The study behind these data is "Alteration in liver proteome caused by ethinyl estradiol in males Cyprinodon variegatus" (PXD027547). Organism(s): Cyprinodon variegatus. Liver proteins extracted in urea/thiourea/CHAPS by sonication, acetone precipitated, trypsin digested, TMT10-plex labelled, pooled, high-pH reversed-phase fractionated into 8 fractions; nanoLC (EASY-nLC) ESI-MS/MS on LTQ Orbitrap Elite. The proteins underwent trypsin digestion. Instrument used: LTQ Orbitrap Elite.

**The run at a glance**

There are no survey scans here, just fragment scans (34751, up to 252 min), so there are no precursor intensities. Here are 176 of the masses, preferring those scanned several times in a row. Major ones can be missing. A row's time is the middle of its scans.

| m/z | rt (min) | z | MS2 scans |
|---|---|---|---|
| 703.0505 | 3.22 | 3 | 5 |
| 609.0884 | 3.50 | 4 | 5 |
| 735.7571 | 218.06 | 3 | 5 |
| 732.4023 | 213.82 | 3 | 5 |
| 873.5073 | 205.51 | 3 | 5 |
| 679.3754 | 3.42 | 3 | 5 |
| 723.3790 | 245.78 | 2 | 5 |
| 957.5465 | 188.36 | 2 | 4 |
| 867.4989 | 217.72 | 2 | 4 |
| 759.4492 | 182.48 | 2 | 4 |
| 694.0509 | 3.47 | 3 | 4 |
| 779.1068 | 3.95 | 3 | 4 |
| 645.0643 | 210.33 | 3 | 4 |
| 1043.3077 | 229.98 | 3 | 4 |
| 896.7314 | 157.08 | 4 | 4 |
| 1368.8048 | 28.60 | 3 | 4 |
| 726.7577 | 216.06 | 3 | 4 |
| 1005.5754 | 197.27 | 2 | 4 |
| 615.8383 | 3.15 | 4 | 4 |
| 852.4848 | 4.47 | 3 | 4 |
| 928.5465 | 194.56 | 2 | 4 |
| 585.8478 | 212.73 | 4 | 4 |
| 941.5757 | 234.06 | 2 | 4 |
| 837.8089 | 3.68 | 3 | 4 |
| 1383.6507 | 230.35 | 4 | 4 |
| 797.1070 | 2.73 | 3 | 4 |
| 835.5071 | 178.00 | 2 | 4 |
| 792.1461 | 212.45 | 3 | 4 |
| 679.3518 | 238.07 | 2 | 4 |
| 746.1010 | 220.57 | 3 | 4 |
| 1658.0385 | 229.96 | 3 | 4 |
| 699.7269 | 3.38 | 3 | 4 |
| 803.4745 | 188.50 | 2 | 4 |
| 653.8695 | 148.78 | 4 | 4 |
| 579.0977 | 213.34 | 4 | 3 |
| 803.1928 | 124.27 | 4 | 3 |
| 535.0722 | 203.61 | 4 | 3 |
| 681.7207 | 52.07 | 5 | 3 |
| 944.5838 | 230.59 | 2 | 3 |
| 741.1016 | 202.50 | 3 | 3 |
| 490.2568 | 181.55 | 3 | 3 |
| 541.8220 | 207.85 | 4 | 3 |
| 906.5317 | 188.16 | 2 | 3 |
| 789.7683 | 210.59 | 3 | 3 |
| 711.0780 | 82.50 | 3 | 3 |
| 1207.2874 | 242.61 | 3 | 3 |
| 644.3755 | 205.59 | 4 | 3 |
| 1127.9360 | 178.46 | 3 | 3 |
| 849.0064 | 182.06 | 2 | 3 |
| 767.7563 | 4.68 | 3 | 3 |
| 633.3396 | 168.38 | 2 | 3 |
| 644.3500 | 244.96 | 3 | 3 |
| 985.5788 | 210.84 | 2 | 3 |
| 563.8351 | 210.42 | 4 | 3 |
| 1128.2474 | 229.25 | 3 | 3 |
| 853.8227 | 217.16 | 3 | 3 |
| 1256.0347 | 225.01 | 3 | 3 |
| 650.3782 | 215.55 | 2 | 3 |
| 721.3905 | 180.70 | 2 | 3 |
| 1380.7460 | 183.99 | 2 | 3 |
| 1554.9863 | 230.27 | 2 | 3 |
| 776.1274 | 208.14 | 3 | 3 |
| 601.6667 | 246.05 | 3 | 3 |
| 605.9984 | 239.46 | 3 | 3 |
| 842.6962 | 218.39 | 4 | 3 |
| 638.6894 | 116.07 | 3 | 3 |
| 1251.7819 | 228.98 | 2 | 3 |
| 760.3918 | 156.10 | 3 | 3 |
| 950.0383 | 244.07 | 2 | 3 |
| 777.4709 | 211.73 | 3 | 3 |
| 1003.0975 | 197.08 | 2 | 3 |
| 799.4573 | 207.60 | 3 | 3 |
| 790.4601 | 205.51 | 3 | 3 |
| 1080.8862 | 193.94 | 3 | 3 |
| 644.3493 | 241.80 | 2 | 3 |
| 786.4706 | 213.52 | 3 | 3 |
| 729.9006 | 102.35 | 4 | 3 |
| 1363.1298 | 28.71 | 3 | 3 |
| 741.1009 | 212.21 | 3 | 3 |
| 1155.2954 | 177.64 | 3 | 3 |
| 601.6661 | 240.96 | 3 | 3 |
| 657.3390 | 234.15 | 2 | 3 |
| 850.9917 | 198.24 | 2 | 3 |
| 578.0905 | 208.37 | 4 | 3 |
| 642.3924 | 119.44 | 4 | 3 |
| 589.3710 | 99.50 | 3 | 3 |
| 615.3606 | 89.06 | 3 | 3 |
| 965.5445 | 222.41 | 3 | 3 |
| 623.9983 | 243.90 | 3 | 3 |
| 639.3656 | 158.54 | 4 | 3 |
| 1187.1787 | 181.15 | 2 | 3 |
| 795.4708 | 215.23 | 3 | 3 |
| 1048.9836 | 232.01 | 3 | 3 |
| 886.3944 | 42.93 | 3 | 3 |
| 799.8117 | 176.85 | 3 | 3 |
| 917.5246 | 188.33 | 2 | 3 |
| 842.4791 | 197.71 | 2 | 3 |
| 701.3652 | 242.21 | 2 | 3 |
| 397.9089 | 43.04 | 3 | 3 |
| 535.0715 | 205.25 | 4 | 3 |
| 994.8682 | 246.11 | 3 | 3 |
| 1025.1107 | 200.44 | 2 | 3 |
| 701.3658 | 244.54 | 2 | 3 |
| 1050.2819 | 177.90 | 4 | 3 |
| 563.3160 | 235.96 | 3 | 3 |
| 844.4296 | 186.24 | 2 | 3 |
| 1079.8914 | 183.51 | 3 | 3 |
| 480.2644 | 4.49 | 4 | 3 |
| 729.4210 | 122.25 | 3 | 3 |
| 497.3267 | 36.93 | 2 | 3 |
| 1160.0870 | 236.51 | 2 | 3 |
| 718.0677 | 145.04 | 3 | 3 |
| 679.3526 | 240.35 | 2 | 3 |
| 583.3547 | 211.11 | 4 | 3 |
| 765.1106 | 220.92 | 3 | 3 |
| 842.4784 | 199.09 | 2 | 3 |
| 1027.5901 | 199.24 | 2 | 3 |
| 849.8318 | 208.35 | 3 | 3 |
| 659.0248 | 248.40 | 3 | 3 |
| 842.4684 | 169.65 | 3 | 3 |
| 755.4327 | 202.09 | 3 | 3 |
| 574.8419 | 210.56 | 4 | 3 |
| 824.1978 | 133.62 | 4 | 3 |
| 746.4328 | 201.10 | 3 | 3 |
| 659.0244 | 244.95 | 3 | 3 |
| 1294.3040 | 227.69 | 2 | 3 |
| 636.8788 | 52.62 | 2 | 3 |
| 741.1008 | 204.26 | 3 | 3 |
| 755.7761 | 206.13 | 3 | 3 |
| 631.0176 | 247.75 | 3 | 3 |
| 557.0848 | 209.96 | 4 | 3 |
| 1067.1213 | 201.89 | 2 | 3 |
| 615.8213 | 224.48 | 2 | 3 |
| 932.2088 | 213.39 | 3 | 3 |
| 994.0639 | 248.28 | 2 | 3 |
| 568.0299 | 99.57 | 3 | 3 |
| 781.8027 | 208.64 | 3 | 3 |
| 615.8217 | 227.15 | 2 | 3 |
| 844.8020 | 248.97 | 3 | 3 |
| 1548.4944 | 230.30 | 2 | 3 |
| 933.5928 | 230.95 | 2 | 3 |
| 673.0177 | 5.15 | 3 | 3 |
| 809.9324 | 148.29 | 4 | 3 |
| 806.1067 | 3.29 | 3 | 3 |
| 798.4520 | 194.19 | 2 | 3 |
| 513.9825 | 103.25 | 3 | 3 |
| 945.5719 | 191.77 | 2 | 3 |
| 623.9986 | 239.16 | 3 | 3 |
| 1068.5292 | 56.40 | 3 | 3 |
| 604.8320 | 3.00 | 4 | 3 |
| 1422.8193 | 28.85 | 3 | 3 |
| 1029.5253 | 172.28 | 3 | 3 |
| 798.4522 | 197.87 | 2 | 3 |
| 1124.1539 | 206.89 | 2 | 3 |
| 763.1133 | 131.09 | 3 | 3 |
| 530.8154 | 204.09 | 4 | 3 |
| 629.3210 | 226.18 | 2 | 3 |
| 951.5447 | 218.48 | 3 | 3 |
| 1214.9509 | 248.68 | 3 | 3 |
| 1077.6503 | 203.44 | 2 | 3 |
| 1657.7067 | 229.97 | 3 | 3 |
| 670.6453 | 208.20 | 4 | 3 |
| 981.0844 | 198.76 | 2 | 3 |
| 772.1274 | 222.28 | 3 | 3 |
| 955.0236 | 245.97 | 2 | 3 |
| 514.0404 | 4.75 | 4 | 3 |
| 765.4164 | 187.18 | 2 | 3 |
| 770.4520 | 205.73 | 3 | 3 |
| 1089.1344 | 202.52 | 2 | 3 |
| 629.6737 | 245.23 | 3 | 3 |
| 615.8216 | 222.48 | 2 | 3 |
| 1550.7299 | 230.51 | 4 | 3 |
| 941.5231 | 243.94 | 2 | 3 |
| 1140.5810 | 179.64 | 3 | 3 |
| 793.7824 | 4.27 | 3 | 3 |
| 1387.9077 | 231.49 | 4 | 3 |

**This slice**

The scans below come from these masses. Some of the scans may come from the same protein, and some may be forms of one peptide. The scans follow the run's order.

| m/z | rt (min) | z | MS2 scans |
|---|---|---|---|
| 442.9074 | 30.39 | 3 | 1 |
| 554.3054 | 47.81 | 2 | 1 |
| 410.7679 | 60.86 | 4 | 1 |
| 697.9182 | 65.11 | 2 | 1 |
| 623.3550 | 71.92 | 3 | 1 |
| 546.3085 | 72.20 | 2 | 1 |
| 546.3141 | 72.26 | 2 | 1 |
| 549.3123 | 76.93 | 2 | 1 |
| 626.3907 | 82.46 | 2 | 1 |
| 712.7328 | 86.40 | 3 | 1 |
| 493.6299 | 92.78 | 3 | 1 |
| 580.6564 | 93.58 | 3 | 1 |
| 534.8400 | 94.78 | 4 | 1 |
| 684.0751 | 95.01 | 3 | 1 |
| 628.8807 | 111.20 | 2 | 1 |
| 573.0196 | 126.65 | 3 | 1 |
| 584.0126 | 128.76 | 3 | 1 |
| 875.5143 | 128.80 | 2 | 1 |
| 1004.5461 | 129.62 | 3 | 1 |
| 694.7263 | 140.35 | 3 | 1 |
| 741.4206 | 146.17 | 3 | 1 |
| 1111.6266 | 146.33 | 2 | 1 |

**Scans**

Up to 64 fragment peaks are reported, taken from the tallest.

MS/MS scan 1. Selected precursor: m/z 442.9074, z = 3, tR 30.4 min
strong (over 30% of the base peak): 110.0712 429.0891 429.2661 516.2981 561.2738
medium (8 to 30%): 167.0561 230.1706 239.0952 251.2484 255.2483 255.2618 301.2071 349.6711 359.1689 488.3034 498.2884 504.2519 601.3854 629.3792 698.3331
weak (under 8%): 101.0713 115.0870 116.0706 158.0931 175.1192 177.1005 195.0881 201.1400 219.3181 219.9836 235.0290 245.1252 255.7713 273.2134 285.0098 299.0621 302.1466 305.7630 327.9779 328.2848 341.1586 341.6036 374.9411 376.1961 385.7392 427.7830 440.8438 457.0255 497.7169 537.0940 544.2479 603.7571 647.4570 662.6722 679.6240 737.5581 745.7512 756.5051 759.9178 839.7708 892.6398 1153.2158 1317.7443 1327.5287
Ranking:
- (+229.16)-AQSIHGGAGGSR [99%]
Protein: Keratin 18a, tandem duplicate 1 (A0A3Q2DAG1) (or a close relative)
Fragment assignments: 101.07 (immonium Q); 110.07 (immonium H); 158.09 (y1-NH3); 175.12 (y1); 195.09 (HG internal); 230.17 (intact tag); 245.13 (y2-NH3); 273.21 (a1); 301.21 (b1); 302.15 (y3-NH3); 341.16 (y8-NH3 2+); 349.67 (y8 2+); 359.17 (y4-NH3); 376.20 (y4); 429.27 (b2); 488.30 (a3); 498.29 (b3-H2O); 504.25 (y6); 516.30 (b3); 544.25 (y7-NH3); 561.27 (y7); 601.39 (a4); 629.38 (b4); 698.33 (y8)

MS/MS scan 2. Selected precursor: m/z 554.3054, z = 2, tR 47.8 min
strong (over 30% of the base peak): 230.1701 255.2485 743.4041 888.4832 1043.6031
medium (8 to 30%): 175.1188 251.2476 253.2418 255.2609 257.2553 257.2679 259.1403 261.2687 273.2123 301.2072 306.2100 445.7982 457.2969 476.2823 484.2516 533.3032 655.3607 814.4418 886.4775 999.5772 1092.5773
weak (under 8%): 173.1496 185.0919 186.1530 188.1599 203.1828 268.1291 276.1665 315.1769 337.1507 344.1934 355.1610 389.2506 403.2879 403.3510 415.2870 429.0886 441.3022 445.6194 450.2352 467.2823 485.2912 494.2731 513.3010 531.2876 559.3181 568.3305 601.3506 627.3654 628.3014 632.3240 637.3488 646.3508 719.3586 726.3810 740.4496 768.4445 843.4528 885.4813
Ranking:
- (+229.16)-APSM(+15.99)SITR [99%]
Protein: Keratin 18a, tandem duplicate 1 (A0A3Q2DAG1) (or a close relative)
Fragment assignments: 175.12 (y1); 230.17 (intact tag); 259.14 (y2-NH3); 273.21 (a1); 276.17 (y2); 301.21 (b1); 389.25 (y3); 457.30 (a3); 467.28 (b3-H2O); 476.28 (y4); 485.29 (b3); 559.32 (y5-CH4SO); 568.33 (b4-CH4SO); 632.32 (b4); 646.35 (y6-CH4SO); 655.36 (b5-CH4SO); 719.36 (b5); 743.40 (y7-CH4SO); 768.44 (b6-CH4SO)

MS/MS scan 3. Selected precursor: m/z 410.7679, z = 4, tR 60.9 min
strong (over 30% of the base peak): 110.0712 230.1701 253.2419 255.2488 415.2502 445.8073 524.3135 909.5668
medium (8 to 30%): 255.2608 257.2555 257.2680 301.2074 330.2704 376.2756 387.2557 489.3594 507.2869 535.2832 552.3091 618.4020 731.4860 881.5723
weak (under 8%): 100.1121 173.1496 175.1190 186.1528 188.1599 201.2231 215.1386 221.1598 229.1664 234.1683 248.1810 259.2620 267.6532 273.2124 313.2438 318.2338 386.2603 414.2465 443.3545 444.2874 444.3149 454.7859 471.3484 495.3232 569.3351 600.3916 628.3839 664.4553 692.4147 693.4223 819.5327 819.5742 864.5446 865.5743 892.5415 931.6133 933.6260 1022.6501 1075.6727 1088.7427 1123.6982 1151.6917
Ranking:
- (+229.16)-ANHK(+229.16)LEIK(+229.16) [99%]
Protein: Keratin 18a, tandem duplicate 1 (A0A3Q2DAG1) (or a close relative)
Fragment assignments: 110.07 (immonium H); 230.17 (intact tag); 267.65 (b3-H2O 2+); 273.21 (a1); 301.21 (b1); 376.28 (y1); 387.26 (a2); 415.25 (b2); 471.35 (y2-H2O); 489.36 (y2); 495.32 (HK(+229.16) internal); 524.31 (a3); 535.28 (b3-NH3); 552.31 (b3); 600.39 (y3-H2O); 618.40 (y3); 731.49 (y4); 881.57 (a4); 892.54 (b4-NH3); 909.57 (b4); 1022.65 (b5); 1088.74 (y5); 1123.70 (a6); 1151.69 (b6)

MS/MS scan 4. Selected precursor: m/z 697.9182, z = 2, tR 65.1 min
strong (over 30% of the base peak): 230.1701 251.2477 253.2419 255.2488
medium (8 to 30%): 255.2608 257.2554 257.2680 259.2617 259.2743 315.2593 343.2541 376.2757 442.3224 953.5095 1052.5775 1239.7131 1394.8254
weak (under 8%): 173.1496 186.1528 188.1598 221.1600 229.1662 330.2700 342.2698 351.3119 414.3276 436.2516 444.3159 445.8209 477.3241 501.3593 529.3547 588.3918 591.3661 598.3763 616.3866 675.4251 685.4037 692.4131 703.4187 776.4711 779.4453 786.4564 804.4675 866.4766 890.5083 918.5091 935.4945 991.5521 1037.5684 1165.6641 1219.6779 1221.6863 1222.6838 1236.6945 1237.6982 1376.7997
Ranking:
- (+229.16)-IVSSSTNTK(+229.16) [99%]
Protein: Keratin 18a, tandem duplicate 1 (A0A3Q2DAG1) (or a close relative)
Fragment assignments: 230.17 (intact tag); 315.26 (a1); 343.25 (b1); 376.28 (y1); 414.33 (a2); 442.32 (b2); 477.32 (y2); 501.36 (a3); 529.35 (b3); 588.39 (a4); 591.37 (y3); 598.38 (b4-H2O); 616.39 (b4); 675.43 (a5); 685.40 (b5-H2O); 692.41 (y4); 703.42 (b5); 776.47 (a6); 779.45 (y5); 786.46 (b6-H2O); 804.47 (b6); 866.48 (y6); 890.51 (a7); 918.51 (b7); 935.49 (y7-H2O); 953.51 (y7); 1052.58 (y8); 1394.83 (precursor)

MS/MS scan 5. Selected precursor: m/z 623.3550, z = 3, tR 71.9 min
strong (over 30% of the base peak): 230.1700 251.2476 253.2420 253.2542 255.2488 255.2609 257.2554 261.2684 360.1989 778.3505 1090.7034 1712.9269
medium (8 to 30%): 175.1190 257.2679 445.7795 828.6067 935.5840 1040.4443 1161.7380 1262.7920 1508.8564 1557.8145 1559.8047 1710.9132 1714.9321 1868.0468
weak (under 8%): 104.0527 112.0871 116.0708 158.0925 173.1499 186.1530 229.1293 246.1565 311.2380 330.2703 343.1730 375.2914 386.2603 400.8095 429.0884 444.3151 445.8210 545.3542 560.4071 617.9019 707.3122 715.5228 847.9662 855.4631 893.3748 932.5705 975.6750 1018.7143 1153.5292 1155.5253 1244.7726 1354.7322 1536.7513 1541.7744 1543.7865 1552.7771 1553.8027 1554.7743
Ranking:
- K(+229.16)K(+229.16)IFDATMDNAR [95%]
Protein: Keratin 18a, tandem duplicate 1 (A0A3Q2DAG1) (or a close relative)
Fragment assignments: 104.05 (immonium M); 112.09 (immonium R-NH3); 158.09 (y1-NH3); 175.12 (y1); 229.13 (y2-NH3); 230.17 (intact tag); 246.16 (y2); 330.27 (a1); 343.17 (y3-NH3); 360.20 (y3); 707.31 (y6); 715.52 (b2); 778.35 (y7); 828.61 (b3); 893.37 (y8); 975.68 (b4); 1040.44 (y9); 1090.70 (b5); 1153.53 (y10); 1161.74 (b6); 1244.77 (b7-H2O); 1262.79 (b7); 1508.86 (b9); 1868.05 (precursor)

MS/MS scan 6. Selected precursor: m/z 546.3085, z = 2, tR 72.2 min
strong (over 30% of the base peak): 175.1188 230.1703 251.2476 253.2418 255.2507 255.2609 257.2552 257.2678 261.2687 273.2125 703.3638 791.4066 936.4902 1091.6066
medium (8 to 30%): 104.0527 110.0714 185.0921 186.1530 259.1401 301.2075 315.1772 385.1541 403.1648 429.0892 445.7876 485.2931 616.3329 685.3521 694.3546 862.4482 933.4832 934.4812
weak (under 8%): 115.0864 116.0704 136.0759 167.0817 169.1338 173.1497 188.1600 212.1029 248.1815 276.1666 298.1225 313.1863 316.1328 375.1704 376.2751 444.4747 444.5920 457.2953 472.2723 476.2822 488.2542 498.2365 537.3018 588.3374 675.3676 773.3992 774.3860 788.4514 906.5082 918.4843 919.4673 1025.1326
Against scan 2, this peptide measures about 15.99 Da lighter. Recurring here: scan 2's b1, b3, y1, y2 and y4. Moved by the same mass: scan 2's b4 to 616.33, b5 to 703.36.
Ranking:
- (+229.16)-APSMSITR [99%]
Protein: Keratin 18a, tandem duplicate 1 (A0A3Q2DAG1) (or a close relative)
Fragment assignments: 104.05 (immonium M); 175.12 (y1); 230.17 (intact tag); 259.14 (y2-NH3); 273.21 (a1); 276.17 (y2); 298.12 (PSM-H2O internal); 301.21 (b1); 316.13 (PSM internal); 403.16 (PSMS internal); 457.30 (a3); 476.28 (y4); 485.29 (b3); 537.30 (precursor-H2O 2+); 588.34 (a4); 616.33 (b4); 675.37 (a5); 685.35 (b5-H2O); 694.35 (y6); 703.36 (b5); 773.40 (y7-H2O); 774.39 (y7-NH3); 791.41 (y7); 1091.61 (precursor)

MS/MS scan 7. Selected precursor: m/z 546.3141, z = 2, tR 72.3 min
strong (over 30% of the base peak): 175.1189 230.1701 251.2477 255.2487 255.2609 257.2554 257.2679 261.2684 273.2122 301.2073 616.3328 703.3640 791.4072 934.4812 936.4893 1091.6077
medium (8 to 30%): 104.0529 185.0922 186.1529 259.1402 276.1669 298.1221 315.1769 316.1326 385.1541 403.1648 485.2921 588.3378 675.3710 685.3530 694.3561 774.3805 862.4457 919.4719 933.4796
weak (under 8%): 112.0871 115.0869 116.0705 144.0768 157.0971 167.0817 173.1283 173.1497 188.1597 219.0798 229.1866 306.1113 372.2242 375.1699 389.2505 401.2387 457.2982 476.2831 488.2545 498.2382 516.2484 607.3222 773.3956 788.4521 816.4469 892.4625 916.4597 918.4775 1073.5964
The same precursor as scan 6 and at about the same time. The peaks in common include scan 6's b3, b4, b5, y1, y2, y4, y6 and y7.
Ranking:
- (+229.16)-APSMSITR [90%]
Protein: Keratin 18a, tandem duplicate 1 (A0A3Q2DAG1) (or a close relative)
Fragment assignments: 104.05 (immonium M); 112.09 (immonium R-NH3); 175.12 (y1); 230.17 (intact tag); 259.14 (y2-NH3); 273.21 (a1); 276.17 (y2); 298.12 (PSM-H2O internal); 301.21 (b1); 306.11 (SMS internal); 316.13 (PSM internal); 372.22 (y3-NH3); 389.25 (y3); 403.16 (PSMS internal); 457.30 (a3); 476.28 (y4); 485.29 (b3); 516.25 (PSMSI internal); 588.34 (a4); 607.32 (y5); 616.33 (b4); 675.37 (a5); 685.35 (b5-H2O); 694.36 (y6); 703.36 (b5); 773.40 (y7-H2O); 774.38 (y7-NH3); 788.45 (a6); 791.41 (y7); 816.45 (b6); 1091.61 (precursor)

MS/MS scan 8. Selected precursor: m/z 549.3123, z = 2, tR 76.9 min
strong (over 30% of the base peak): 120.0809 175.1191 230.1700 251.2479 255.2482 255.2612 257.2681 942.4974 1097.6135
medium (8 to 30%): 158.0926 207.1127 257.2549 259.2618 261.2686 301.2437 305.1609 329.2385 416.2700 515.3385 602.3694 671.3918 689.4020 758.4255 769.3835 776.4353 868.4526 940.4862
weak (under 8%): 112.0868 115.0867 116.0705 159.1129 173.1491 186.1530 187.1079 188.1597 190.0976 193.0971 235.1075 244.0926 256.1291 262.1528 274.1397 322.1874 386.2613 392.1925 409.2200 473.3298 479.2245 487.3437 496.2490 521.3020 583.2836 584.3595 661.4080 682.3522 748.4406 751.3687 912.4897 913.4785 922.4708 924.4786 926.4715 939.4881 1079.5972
Ranking:
- (+229.16)-VSVSSSFR [99%]
Protein: Keratin 18a, tandem duplicate 1 (A0A3Q2DAG1) (or a close relative)
Fragment assignments: 112.09 (immonium R-NH3); 120.08 (immonium F); 158.09 (y1-NH3); 175.12 (y1); 230.17 (intact tag); 256.13 (SVS-H2O internal); 274.14 (SVS internal); 301.24 (a1); 305.16 (y2-NH3); 322.19 (y2); 329.24 (b1); 392.19 (y3-NH3); 409.22 (y3); 416.27 (b2); 479.22 (y4-NH3); 487.34 (a3); 496.25 (y4); 515.34 (b3); 583.28 (y5); 584.36 (b4-H2O); 602.37 (b4); 661.41 (a5); 671.39 (b5-H2O); 682.35 (y6); 689.40 (b5); 748.44 (a6); 751.37 (y7-H2O); 758.43 (b6-H2O); 769.38 (y7); 776.44 (b6); 1097.61 (precursor)

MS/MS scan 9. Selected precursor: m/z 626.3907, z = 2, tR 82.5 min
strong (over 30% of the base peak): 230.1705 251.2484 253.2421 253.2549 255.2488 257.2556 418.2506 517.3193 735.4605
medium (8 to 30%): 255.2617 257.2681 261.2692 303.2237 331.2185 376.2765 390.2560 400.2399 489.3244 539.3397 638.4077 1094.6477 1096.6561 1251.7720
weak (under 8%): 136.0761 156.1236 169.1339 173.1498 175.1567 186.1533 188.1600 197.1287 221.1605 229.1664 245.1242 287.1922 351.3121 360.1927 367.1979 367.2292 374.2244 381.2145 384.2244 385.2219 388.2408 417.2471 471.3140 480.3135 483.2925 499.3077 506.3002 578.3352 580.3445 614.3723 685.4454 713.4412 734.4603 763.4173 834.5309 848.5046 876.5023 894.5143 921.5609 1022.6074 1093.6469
Ranking:
- (+229.16)-TSVPVYK(+229.16) [99%]
Protein: Keratin 18a, tandem duplicate 1 (A0A3Q2DAG1) (or a close relative)
Fragment assignments: 136.08 (immonium Y); 230.17 (intact tag); 303.22 (a1); 331.22 (b1); 360.19 (PVY internal); 376.28 (y1); 390.26 (a2); 400.24 (b2-H2O); 418.25 (b2); 489.32 (a3); 499.31 (b3-H2O); 517.32 (b3); 539.34 (y2); 614.37 (b4); 638.41 (y3); 685.45 (a5); 713.44 (b5); 735.46 (y4); 834.53 (y5); 848.50 (a6); 876.50 (b6); 921.56 (y6); 1251.77 (precursor)

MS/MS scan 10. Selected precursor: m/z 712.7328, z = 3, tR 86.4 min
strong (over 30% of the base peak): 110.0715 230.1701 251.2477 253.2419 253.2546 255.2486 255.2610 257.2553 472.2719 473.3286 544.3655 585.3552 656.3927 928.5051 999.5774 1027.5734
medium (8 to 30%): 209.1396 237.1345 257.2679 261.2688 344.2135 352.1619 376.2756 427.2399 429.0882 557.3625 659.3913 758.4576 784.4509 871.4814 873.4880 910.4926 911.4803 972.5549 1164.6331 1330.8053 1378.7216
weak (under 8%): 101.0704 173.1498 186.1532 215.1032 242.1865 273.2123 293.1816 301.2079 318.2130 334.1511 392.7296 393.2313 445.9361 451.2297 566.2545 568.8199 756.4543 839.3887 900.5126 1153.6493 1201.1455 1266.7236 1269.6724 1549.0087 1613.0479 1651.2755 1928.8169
Ranking:
- (+229.16)-NQIAQSGVHVDVDAPK(+229.16) [99%]
Protein: Keratin 18a, tandem duplicate 1 (A0A3Q2DAG1) (or a close relative)
Fragment assignments: 101.07 (immonium Q); 110.07 (immonium H); 209.14 (VH-CO internal); 215.10 (VD internal); 230.17 (intact tag); 237.13 (VH internal); 344.21 (b1); 352.16 (HVD internal); 376.28 (y1); 451.23 (VHVD internal); 472.27 (b2); 473.33 (y2); 544.37 (y3); 557.36 (a3); 585.36 (b3); 656.39 (b4); 659.39 (y4); 756.45 (a5); 758.46 (y5); 784.45 (b5); 871.48 (b6); 873.49 (y6); 900.51 (a7); 910.49 (b7-H2O); 911.48 (b7-NH3); 928.51 (b7); 972.55 (y7); 999.58 (a8); 1027.57 (b8); 1164.63 (b9); 1378.72 (b11)

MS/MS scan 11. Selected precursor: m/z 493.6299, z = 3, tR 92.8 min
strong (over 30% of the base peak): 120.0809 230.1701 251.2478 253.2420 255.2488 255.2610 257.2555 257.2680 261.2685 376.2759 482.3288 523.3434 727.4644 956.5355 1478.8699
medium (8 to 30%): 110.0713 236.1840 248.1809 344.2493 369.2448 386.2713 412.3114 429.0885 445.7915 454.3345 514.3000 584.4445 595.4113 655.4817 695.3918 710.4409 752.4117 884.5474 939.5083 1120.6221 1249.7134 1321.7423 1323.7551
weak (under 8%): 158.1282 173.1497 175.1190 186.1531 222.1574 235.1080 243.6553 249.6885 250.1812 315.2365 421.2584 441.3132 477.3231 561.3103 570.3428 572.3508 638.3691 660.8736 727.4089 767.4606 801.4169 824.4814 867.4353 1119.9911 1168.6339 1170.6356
Ranking:
- (+229.16)-RLLDGGDFK(+229.16) [99%]
Protein: Keratin 18a, tandem duplicate 1 (A0A3Q2DAG1) (or a close relative)
Fragment assignments: 120.08 (immonium F); 230.17 (intact tag); 250.18 (b2 2+); 376.28 (y1); 386.27 (b1); 421.26 (b6 2+); 482.33 (b2-NH3); 523.34 (y2); 584.44 (a3); 595.41 (b3-NH3); 638.37 (y3); 695.39 (y4); 710.44 (b4-NH3); 727.46 (b4); 752.41 (y5); 767.46 (b5-NH3); 824.48 (b6-NH3); 867.44 (y6); 939.51 (b7-NH3); 956.54 (b7); 1478.87 (precursor)

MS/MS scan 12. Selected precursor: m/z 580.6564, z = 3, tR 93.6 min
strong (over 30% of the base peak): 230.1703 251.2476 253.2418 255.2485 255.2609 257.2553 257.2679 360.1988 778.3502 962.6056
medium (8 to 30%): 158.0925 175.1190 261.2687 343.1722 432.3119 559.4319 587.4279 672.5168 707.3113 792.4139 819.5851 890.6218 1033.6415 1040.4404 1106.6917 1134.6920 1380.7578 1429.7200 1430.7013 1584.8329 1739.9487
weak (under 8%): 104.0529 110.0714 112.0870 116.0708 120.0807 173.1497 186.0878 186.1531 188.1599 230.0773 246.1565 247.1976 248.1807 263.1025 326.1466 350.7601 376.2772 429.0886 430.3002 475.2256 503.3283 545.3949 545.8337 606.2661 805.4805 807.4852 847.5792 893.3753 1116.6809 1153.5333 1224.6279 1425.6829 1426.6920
Against scan 5, this peptide measures about 128.10 Da lighter. Recurring here: that scan's y1, y2, y3, y6, y7, y8, y9 and y10. Moved by the same mass: scan 5's b2 to 587.43 (b1 here), b4 to 847.58 (b3 here), b5 to 962.61 (b4 here), b6 to 1033.64 (b5 here), b7 to 1134.69 (b6 here).
Ranking:
- (+229.16)-K(+229.16)IFDATMDNAR [99%]
Protein: Keratin 18a, tandem duplicate 1 (A0A3Q2DAG1) (or a close relative)
Fragment assignments: 104.05 (immonium M); 112.09 (immonium R-NH3); 120.08 (immonium F); 158.09 (y1-NH3); 175.12 (y1); 230.17 (intact tag); 246.16 (y2); 343.17 (y3-NH3); 350.76 (b2 2+); 360.20 (y3); 475.23 (y4); 559.43 (a1); 587.43 (b1); 606.27 (y5); 672.52 (a2); 707.31 (y6); 778.35 (y7); 819.59 (a3); 847.58 (b3); 893.38 (y8); 962.61 (b4); 1033.64 (b5); 1040.44 (y9); 1106.69 (a6); 1116.68 (b6-H2O); 1134.69 (b6); 1153.53 (y10); 1380.76 (b8); 1739.95 (precursor)

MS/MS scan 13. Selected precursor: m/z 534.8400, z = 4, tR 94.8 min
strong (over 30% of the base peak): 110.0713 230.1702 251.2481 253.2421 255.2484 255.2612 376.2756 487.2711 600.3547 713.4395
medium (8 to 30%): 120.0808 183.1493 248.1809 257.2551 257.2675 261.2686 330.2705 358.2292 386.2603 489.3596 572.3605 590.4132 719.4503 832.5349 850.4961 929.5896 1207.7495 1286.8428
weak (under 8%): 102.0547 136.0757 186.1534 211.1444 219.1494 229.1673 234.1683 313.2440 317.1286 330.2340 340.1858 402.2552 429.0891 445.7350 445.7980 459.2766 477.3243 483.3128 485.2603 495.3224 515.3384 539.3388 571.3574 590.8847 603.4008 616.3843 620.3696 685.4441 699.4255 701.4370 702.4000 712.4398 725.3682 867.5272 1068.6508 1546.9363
Ranking:
- (+229.16)-QEILHK(+229.16)PIETLK(+229.16) [99%]
Protein: Solute carrier family 35 member A3a (A0A3Q2EA63)
Fragment assignments: 102.05 (immonium E); 110.07 (immonium H); 183.15 (PI-CO internal); 211.14 (PI internal); 230.17 (intact tag); 330.23 (a1); 340.19 (PIE internal); 358.23 (b1); 376.28 (y1); 459.28 (a2); 487.27 (b2); 489.36 (y2); 495.32 (HK(+229.16) internal); 572.36 (a3); 590.41 (y3); 600.35 (b3); 685.44 (a4); 701.44 (y4-H2O); 713.44 (b4); 719.45 (y4); 832.53 (y5); 850.50 (b5); 929.59 (y6); 1207.75 (b6); 1286.84 (y7); 1546.94 (b9)

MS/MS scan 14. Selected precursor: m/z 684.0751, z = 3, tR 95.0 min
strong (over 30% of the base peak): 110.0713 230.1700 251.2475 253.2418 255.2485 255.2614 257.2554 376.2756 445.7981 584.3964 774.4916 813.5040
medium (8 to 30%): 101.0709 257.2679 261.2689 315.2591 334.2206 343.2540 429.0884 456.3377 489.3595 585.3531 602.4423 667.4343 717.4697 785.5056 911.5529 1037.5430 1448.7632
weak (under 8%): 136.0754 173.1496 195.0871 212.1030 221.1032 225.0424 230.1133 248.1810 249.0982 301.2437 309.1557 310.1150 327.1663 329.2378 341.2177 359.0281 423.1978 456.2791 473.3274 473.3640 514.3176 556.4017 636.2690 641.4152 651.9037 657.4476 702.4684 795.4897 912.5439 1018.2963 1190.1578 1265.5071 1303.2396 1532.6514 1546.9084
Ranking:
- (+229.16)-LLQTQPTQHGDIIK(+229.16) [99%]
Protein: AP-3 complex subunit beta (A0A3Q2CYV7)
Fragment assignments: 101.07 (immonium Q); 110.07 (immonium H); 230.17 (intact tag); 309.16 (TQP-H2O internal); 310.12 (HGD internal); 315.26 (a1); 327.17 (TQP internal); 343.25 (b1); 376.28 (y1); 423.20 (HGDI internal); 456.28 (y6 2+); 456.34 (b2); 489.36 (y2); 556.40 (a3); 584.40 (b3); 602.44 (y3); 636.27 (PTQHGD internal); 667.43 (b4-H2O); 717.47 (y4); 774.49 (y5); 785.51 (a5); 795.49 (b5-H2O); 813.50 (b5); 911.55 (y6); 1448.76 (b11)

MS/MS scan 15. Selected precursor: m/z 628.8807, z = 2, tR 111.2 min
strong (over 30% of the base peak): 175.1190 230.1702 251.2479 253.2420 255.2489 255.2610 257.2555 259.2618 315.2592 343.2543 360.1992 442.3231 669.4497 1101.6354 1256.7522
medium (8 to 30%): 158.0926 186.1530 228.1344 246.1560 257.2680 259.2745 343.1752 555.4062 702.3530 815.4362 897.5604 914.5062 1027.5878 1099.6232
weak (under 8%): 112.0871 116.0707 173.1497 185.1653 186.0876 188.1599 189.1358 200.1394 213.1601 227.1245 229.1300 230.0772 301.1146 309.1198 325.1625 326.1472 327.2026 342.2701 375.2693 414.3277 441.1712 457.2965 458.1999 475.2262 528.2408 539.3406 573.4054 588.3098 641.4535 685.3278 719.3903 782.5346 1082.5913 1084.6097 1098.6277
Ranking:
- (+229.16)-LVLNIDNAR [99%]
Protein: Keratin 18a, tandem duplicate 1 (A0A3Q2DAG1) (or a close relative)
Fragment assignments: 112.09 (immonium R-NH3); 158.09 (y1-NH3); 175.12 (y1); 229.13 (y2-NH3); 230.17 (intact tag); 246.16 (y2); 301.11 (DNA internal); 315.26 (a1); 327.20 (VLN internal); 343.18 (y3-NH3); 343.25 (b1); 360.20 (y3); 414.33 (a2); 442.32 (b2); 458.20 (y4-NH3); 475.23 (y4); 555.41 (b3); 588.31 (y5); 641.45 (a4); 669.45 (b4); 685.33 (y6-NH3); 702.35 (y6); 782.53 (b5); 815.44 (y7); 897.56 (b6); 914.51 (y8); 1256.75 (precursor)

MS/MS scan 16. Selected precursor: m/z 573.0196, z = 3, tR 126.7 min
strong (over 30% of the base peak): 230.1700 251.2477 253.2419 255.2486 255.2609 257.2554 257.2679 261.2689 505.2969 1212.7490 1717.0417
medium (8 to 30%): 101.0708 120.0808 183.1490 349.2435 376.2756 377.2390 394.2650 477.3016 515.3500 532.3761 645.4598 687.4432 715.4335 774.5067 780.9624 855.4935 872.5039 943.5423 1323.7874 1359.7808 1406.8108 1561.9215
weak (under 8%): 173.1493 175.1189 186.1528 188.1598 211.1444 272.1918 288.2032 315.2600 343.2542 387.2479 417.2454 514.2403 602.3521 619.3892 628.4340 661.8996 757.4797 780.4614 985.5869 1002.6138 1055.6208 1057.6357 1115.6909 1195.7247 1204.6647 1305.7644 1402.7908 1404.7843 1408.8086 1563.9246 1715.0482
Ranking:
- (+229.16)-FQPIIDELRK(+229.16) [99%]
Protein: Keratin 18a, tandem duplicate 1 (A0A3Q2DAG1) (or a close relative)
Fragment assignments: 101.07 (immonium Q); 120.08 (immonium F); 230.17 (intact tag); 349.24 (a1); 376.28 (y1); 377.24 (b1); 477.30 (a2); 505.30 (b2); 515.35 (y2-NH3); 532.38 (y2); 602.35 (b3); 628.43 (y3-NH3); 645.46 (y3); 661.90 (y9-H2O 2+); 687.44 (a4); 715.43 (b4); 757.48 (y4-NH3); 774.51 (y4); 872.50 (y5-NH3); 943.54 (b6); 985.59 (y6-NH3); 1002.61 (y6); 1115.69 (y7); 1195.72 (y8-NH3); 1212.75 (y8); 1717.04 (precursor)

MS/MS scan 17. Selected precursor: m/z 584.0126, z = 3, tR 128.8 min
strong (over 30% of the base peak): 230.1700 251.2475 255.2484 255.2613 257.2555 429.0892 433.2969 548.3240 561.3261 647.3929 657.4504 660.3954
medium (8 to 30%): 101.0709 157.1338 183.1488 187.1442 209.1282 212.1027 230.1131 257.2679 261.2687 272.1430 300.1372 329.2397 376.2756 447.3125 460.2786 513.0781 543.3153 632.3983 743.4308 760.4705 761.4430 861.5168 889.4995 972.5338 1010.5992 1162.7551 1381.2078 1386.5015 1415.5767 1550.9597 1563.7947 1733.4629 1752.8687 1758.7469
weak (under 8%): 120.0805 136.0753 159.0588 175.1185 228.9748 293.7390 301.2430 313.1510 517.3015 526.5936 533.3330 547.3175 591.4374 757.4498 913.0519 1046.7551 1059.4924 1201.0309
Ranking:
- (+229.16)-VMTVTQTLVDGK(+229.16) [99%]
Protein: Keratin 18a, tandem duplicate 1 (A0A3Q2DAG1) (or a close relative)
Fragment assignments: 101.07 (immonium Q); 212.10 (TQ-H2O internal); 230.11 (TQ internal); 230.17 (intact tag); 301.24 (a1); 329.24 (b1); 376.28 (y1); 433.30 (y2); 460.28 (b2); 533.33 (a3); 543.32 (b3-H2O); 548.32 (y3); 561.33 (b3); 632.40 (a4); 647.39 (y4); 660.40 (b4); 743.43 (b5-H2O); 760.47 (y5); 761.44 (b5); 861.52 (y6); 889.50 (b6); 972.53 (b7-H2O)

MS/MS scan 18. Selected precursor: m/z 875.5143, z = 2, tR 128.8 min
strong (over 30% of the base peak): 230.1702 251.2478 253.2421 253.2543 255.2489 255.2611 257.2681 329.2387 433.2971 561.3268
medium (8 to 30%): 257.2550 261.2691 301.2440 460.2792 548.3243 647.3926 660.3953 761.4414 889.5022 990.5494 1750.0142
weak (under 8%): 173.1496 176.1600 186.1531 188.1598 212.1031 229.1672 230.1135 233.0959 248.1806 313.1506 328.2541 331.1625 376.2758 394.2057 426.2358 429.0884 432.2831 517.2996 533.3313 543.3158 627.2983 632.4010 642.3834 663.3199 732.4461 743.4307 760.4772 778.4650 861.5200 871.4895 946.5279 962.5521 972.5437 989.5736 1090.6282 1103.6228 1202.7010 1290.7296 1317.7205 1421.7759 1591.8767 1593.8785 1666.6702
The same neutral mass as scan 17, at another charge and at about the same time. The peaks in common include scan 17's b5, b6, y1, y2, y3, y4, y5 and y6.
Ranking:
- (+229.16)-VMTVTQTLVDGK(+229.16) [99%]
Protein: Keratin 18a, tandem duplicate 1 (A0A3Q2DAG1) (or a close relative)
Fragment assignments: 230.17 (intact tag); 301.24 (a1); 313.15 (TQT-H2O internal); 329.24 (b1); 331.16 (TQT internal); 376.28 (y1); 432.28 (a2); 433.30 (y2); 460.28 (b2); 533.33 (a3); 543.32 (b3-H2O); 548.32 (y3); 561.33 (b3); 632.40 (a4); 642.38 (b4-H2O); 647.39 (y4); 660.40 (b4); 743.43 (b5-H2O); 760.48 (y5); 761.44 (b5); 861.52 (y6); 871.49 (b6-H2O); 889.50 (b6); 962.55 (a7); 972.54 (b7-H2O); 989.57 (y7); 990.55 (b7); 1090.63 (y8); 1202.70 (b9); 1317.72 (b10); 1421.78 (y11); 1750.01 (precursor)

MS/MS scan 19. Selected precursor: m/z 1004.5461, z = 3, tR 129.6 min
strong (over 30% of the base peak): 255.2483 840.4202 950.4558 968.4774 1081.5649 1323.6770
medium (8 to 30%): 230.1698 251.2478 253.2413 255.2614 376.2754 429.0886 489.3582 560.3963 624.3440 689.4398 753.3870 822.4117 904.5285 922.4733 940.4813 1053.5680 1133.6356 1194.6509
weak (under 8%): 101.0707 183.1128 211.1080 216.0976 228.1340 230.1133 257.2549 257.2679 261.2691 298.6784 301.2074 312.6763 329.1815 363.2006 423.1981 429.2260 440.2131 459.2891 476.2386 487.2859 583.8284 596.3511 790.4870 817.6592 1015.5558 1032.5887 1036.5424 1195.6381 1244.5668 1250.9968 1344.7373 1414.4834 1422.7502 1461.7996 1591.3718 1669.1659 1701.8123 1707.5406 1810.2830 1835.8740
Ranking:
- (+229.16)-AWHESQIIEVQTQVTQNTEALK(+229.16) [99%]
Protein: Keratin 18a, tandem duplicate 1 (A0A3Q2DAG1) (or a close relative)
Fragment assignments: 101.07 (immonium Q); 216.10 (SQ internal); 228.13 (VQ internal); 230.11 (QT internal); 230.17 (intact tag); 301.21 (b1); 312.68 (b3 2+); 329.18 (SQI internal); 376.28 (y1); 459.29 (a2); 487.29 (b2); 489.36 (y2); 560.40 (y3); 596.35 (a3); 624.34 (b3); 689.44 (y4); 753.39 (b4); 790.49 (y5); 822.41 (b5-H2O); 840.42 (b5); 904.53 (y6); 940.48 (a6); 968.48 (b6); 1015.56 (y7-NH3); 1032.59 (y7); 1053.57 (a7); 1081.56 (b7); 1133.64 (y8); 1194.65 (b8); 1323.68 (b9); 1422.75 (b10); 1461.80 (y11)

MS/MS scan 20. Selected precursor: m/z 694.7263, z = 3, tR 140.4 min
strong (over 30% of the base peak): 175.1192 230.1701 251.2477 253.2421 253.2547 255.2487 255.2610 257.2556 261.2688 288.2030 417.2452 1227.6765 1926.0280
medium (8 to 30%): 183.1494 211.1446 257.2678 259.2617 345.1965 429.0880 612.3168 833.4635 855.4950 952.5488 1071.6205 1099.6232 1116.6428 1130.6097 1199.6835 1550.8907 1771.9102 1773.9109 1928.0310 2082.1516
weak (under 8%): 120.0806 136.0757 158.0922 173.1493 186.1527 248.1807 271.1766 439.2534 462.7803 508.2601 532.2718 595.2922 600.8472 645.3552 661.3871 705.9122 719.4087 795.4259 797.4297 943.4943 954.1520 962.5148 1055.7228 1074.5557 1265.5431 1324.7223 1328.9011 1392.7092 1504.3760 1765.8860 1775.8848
Ranking:
- (+229.16)-DYSK(+229.16)FQPIIDELR [99%]
Protein: Keratin 18a, tandem duplicate 1 (A0A3Q2DAG1) (or a close relative)
Fragment assignments: 120.08 (immonium F); 136.08 (immonium Y); 158.09 (y1-NH3); 175.12 (y1); 230.17 (intact tag); 271.18 (y2-NH3); 288.20 (y2); 345.20 (b1); 417.25 (y3); 439.25 (PIID internal); 508.26 (b2); 532.27 (y4); 595.29 (b3); 645.36 (y5); 719.41 (b8 2+); 833.46 (b10 2+); 855.50 (y7); 952.55 (b4); 1071.62 (a5); 1099.62 (b5); 1130.61 (y9); 1199.68 (a6); 1227.68 (b6); 1324.72 (b7); 1550.89 (b9); 2082.15 (precursor)

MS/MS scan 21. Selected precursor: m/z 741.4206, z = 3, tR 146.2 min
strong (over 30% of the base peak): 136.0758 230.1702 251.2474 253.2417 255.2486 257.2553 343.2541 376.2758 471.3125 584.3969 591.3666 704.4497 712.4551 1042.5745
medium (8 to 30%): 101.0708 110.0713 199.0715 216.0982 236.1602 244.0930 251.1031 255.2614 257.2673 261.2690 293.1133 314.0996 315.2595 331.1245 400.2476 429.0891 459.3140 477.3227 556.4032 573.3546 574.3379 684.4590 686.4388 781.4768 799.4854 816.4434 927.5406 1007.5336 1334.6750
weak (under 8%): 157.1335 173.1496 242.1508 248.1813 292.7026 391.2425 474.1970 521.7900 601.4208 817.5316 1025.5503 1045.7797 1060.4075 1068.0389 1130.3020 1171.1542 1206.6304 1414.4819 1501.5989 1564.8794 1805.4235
Ranking:
- (+229.16)-IQLQSQDYEALLNTK(+229.16) [99%]
Protein: Keratin 18a, tandem duplicate 1 (A0A3Q2DAG1) (or a close relative)
Fragment assignments: 101.07 (immonium Q); 136.08 (immonium Y); 216.10 (QS internal); 230.17 (intact tag); 242.15 (QL internal); 244.09 (QD internal); 293.11 (YE internal); 315.26 (a1); 331.12 (SQD internal); 343.25 (b1); 376.28 (y1); 459.31 (y2-H2O); 471.31 (b2); 477.32 (y2); 556.40 (a3); 573.35 (y3-H2O); 574.34 (y3-NH3); 584.40 (b3); 591.37 (y3); 684.46 (a4); 686.44 (y4-H2O); 704.45 (y4); 712.46 (b4); 781.48 (b5-H2O); 799.49 (b5); 817.53 (y5); 927.54 (b6); 1025.55 (b7-NH3); 1042.57 (b7); 1334.68 (b9)

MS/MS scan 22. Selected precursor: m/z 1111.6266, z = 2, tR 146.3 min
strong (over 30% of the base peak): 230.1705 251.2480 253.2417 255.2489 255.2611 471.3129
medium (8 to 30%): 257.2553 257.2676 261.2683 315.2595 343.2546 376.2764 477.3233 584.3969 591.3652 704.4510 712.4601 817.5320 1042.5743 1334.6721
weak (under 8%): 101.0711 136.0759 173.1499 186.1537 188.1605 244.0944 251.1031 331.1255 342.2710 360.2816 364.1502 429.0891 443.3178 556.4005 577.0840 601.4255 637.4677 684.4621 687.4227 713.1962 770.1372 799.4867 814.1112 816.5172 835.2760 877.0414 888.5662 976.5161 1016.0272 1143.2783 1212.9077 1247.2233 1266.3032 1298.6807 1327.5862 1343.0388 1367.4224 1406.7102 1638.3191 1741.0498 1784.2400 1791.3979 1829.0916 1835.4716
The same neutral mass as scan 21, in a different charge state and at about the same time. Recurring here: that scan's b5, b7, b9, y1, y2, y3, y4 and y5.
Ranking:
- (+229.16)-IQLQSQDYEALLNTK(+229.16) [99%]
Protein: Keratin 18a, tandem duplicate 1 (A0A3Q2DAG1) (or a close relative)
Fragment assignments: 101.07 (immonium Q); 136.08 (immonium Y); 230.17 (intact tag); 315.26 (a1); 331.13 (SQD internal); 343.25 (b1); 364.15 (YEA internal); 376.28 (y1); 443.32 (a2); 471.31 (b2); 477.32 (y2); 556.40 (a3); 584.40 (b3); 591.37 (y3); 684.46 (a4); 687.42 (y4-NH3); 704.45 (y4); 712.46 (b4); 799.49 (b5); 817.53 (y5); 888.57 (y6); 1042.57 (b7); 1334.67 (b9)

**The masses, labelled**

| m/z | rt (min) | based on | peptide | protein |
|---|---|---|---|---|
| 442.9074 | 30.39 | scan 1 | (+229.16)-AQSIHGGAGGSR | Keratin 18a, tandem duplicate 1 (A0A3Q2DAG1) (or a close relative) |
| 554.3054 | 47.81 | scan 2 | (+229.16)-APSM(+15.99)SITR | Keratin 18a, tandem duplicate 1 (A0A3Q2DAG1) (or a close relative) |
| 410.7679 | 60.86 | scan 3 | (+229.16)-ANHK(+229.16)LEIK(+229.16) | Keratin 18a, tandem duplicate 1 (A0A3Q2DAG1) (or a close relative) |
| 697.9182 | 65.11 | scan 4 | (+229.16)-IVSSSTNTK(+229.16) | Keratin 18a, tandem duplicate 1 (A0A3Q2DAG1) (or a close relative) |
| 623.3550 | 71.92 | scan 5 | K(+229.16)K(+229.16)IFDATMDNAR | Keratin 18a, tandem duplicate 1 (A0A3Q2DAG1) (or a close relative) |
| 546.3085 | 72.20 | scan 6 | (+229.16)-APSMSITR | Keratin 18a, tandem duplicate 1 (A0A3Q2DAG1) (or a close relative) |
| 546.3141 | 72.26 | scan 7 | (+229.16)-APSMSITR | Keratin 18a, tandem duplicate 1 (A0A3Q2DAG1) (or a close relative) |
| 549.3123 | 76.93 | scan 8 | (+229.16)-VSVSSSFR | Keratin 18a, tandem duplicate 1 (A0A3Q2DAG1) (or a close relative) |
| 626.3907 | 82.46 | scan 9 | (+229.16)-TSVPVYK(+229.16) | Keratin 18a, tandem duplicate 1 (A0A3Q2DAG1) (or a close relative) |
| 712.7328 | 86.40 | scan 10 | (+229.16)-NQIAQSGVHVDVDAPK(+229.16) | Keratin 18a, tandem duplicate 1 (A0A3Q2DAG1) (or a close relative) |
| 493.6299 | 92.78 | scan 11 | (+229.16)-RLLDGGDFK(+229.16) | Keratin 18a, tandem duplicate 1 (A0A3Q2DAG1) (or a close relative) |
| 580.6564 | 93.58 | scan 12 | (+229.16)-K(+229.16)IFDATMDNAR | Keratin 18a, tandem duplicate 1 (A0A3Q2DAG1) (or a close relative) |
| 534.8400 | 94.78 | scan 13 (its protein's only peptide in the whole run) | (+229.16)-QEILHK(+229.16)PIETLK(+229.16) | Solute carrier family 35 member A3a (A0A3Q2EA63) (rests on one peptide) |
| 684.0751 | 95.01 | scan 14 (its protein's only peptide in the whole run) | (+229.16)-LLQTQPTQHGDIIK(+229.16) | AP-3 complex subunit beta (A0A3Q2CYV7) (rests on one peptide) |
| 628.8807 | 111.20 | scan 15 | (+229.16)-LVLNIDNAR | Keratin 18a, tandem duplicate 1 (A0A3Q2DAG1) (or a close relative) |
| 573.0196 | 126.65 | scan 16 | (+229.16)-FQPIIDELRK(+229.16) | Keratin 18a, tandem duplicate 1 (A0A3Q2DAG1) (or a close relative) |
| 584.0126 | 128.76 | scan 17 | (+229.16)-VMTVTQTLVDGK(+229.16) | Keratin 18a, tandem duplicate 1 (A0A3Q2DAG1) (or a close relative) |
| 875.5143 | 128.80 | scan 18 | (+229.16)-VMTVTQTLVDGK(+229.16) | Keratin 18a, tandem duplicate 1 (A0A3Q2DAG1) (or a close relative) |
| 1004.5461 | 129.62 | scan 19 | (+229.16)-AWHESQIIEVQTQVTQNTEALK(+229.16) | Keratin 18a, tandem duplicate 1 (A0A3Q2DAG1) (or a close relative) |
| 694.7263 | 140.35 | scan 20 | (+229.16)-DYSK(+229.16)FQPIIDELR | Keratin 18a, tandem duplicate 1 (A0A3Q2DAG1) (or a close relative) |
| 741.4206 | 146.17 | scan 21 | (+229.16)-IQLQSQDYEALLNTK(+229.16) | Keratin 18a, tandem duplicate 1 (A0A3Q2DAG1) (or a close relative) |
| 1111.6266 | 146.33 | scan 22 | (+229.16)-IQLQSQDYEALLNTK(+229.16) | Keratin 18a, tandem duplicate 1 (A0A3Q2DAG1) (or a close relative) |

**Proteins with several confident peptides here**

- Scans 1, 2, 3, 4, 5, 6, 7, 8, 9, 10, 11, 12, 15, 16, 17, 18, 19, 20, 21 and 22: 16 peptides of Keratin 18a, tandem duplicate 1 (A0A3Q2DAG1). These scans cover residues 19-53, 110-117, 131-164, 232-247, 275-296, 362-376, 388-396 and 412-432 of its 434 residues.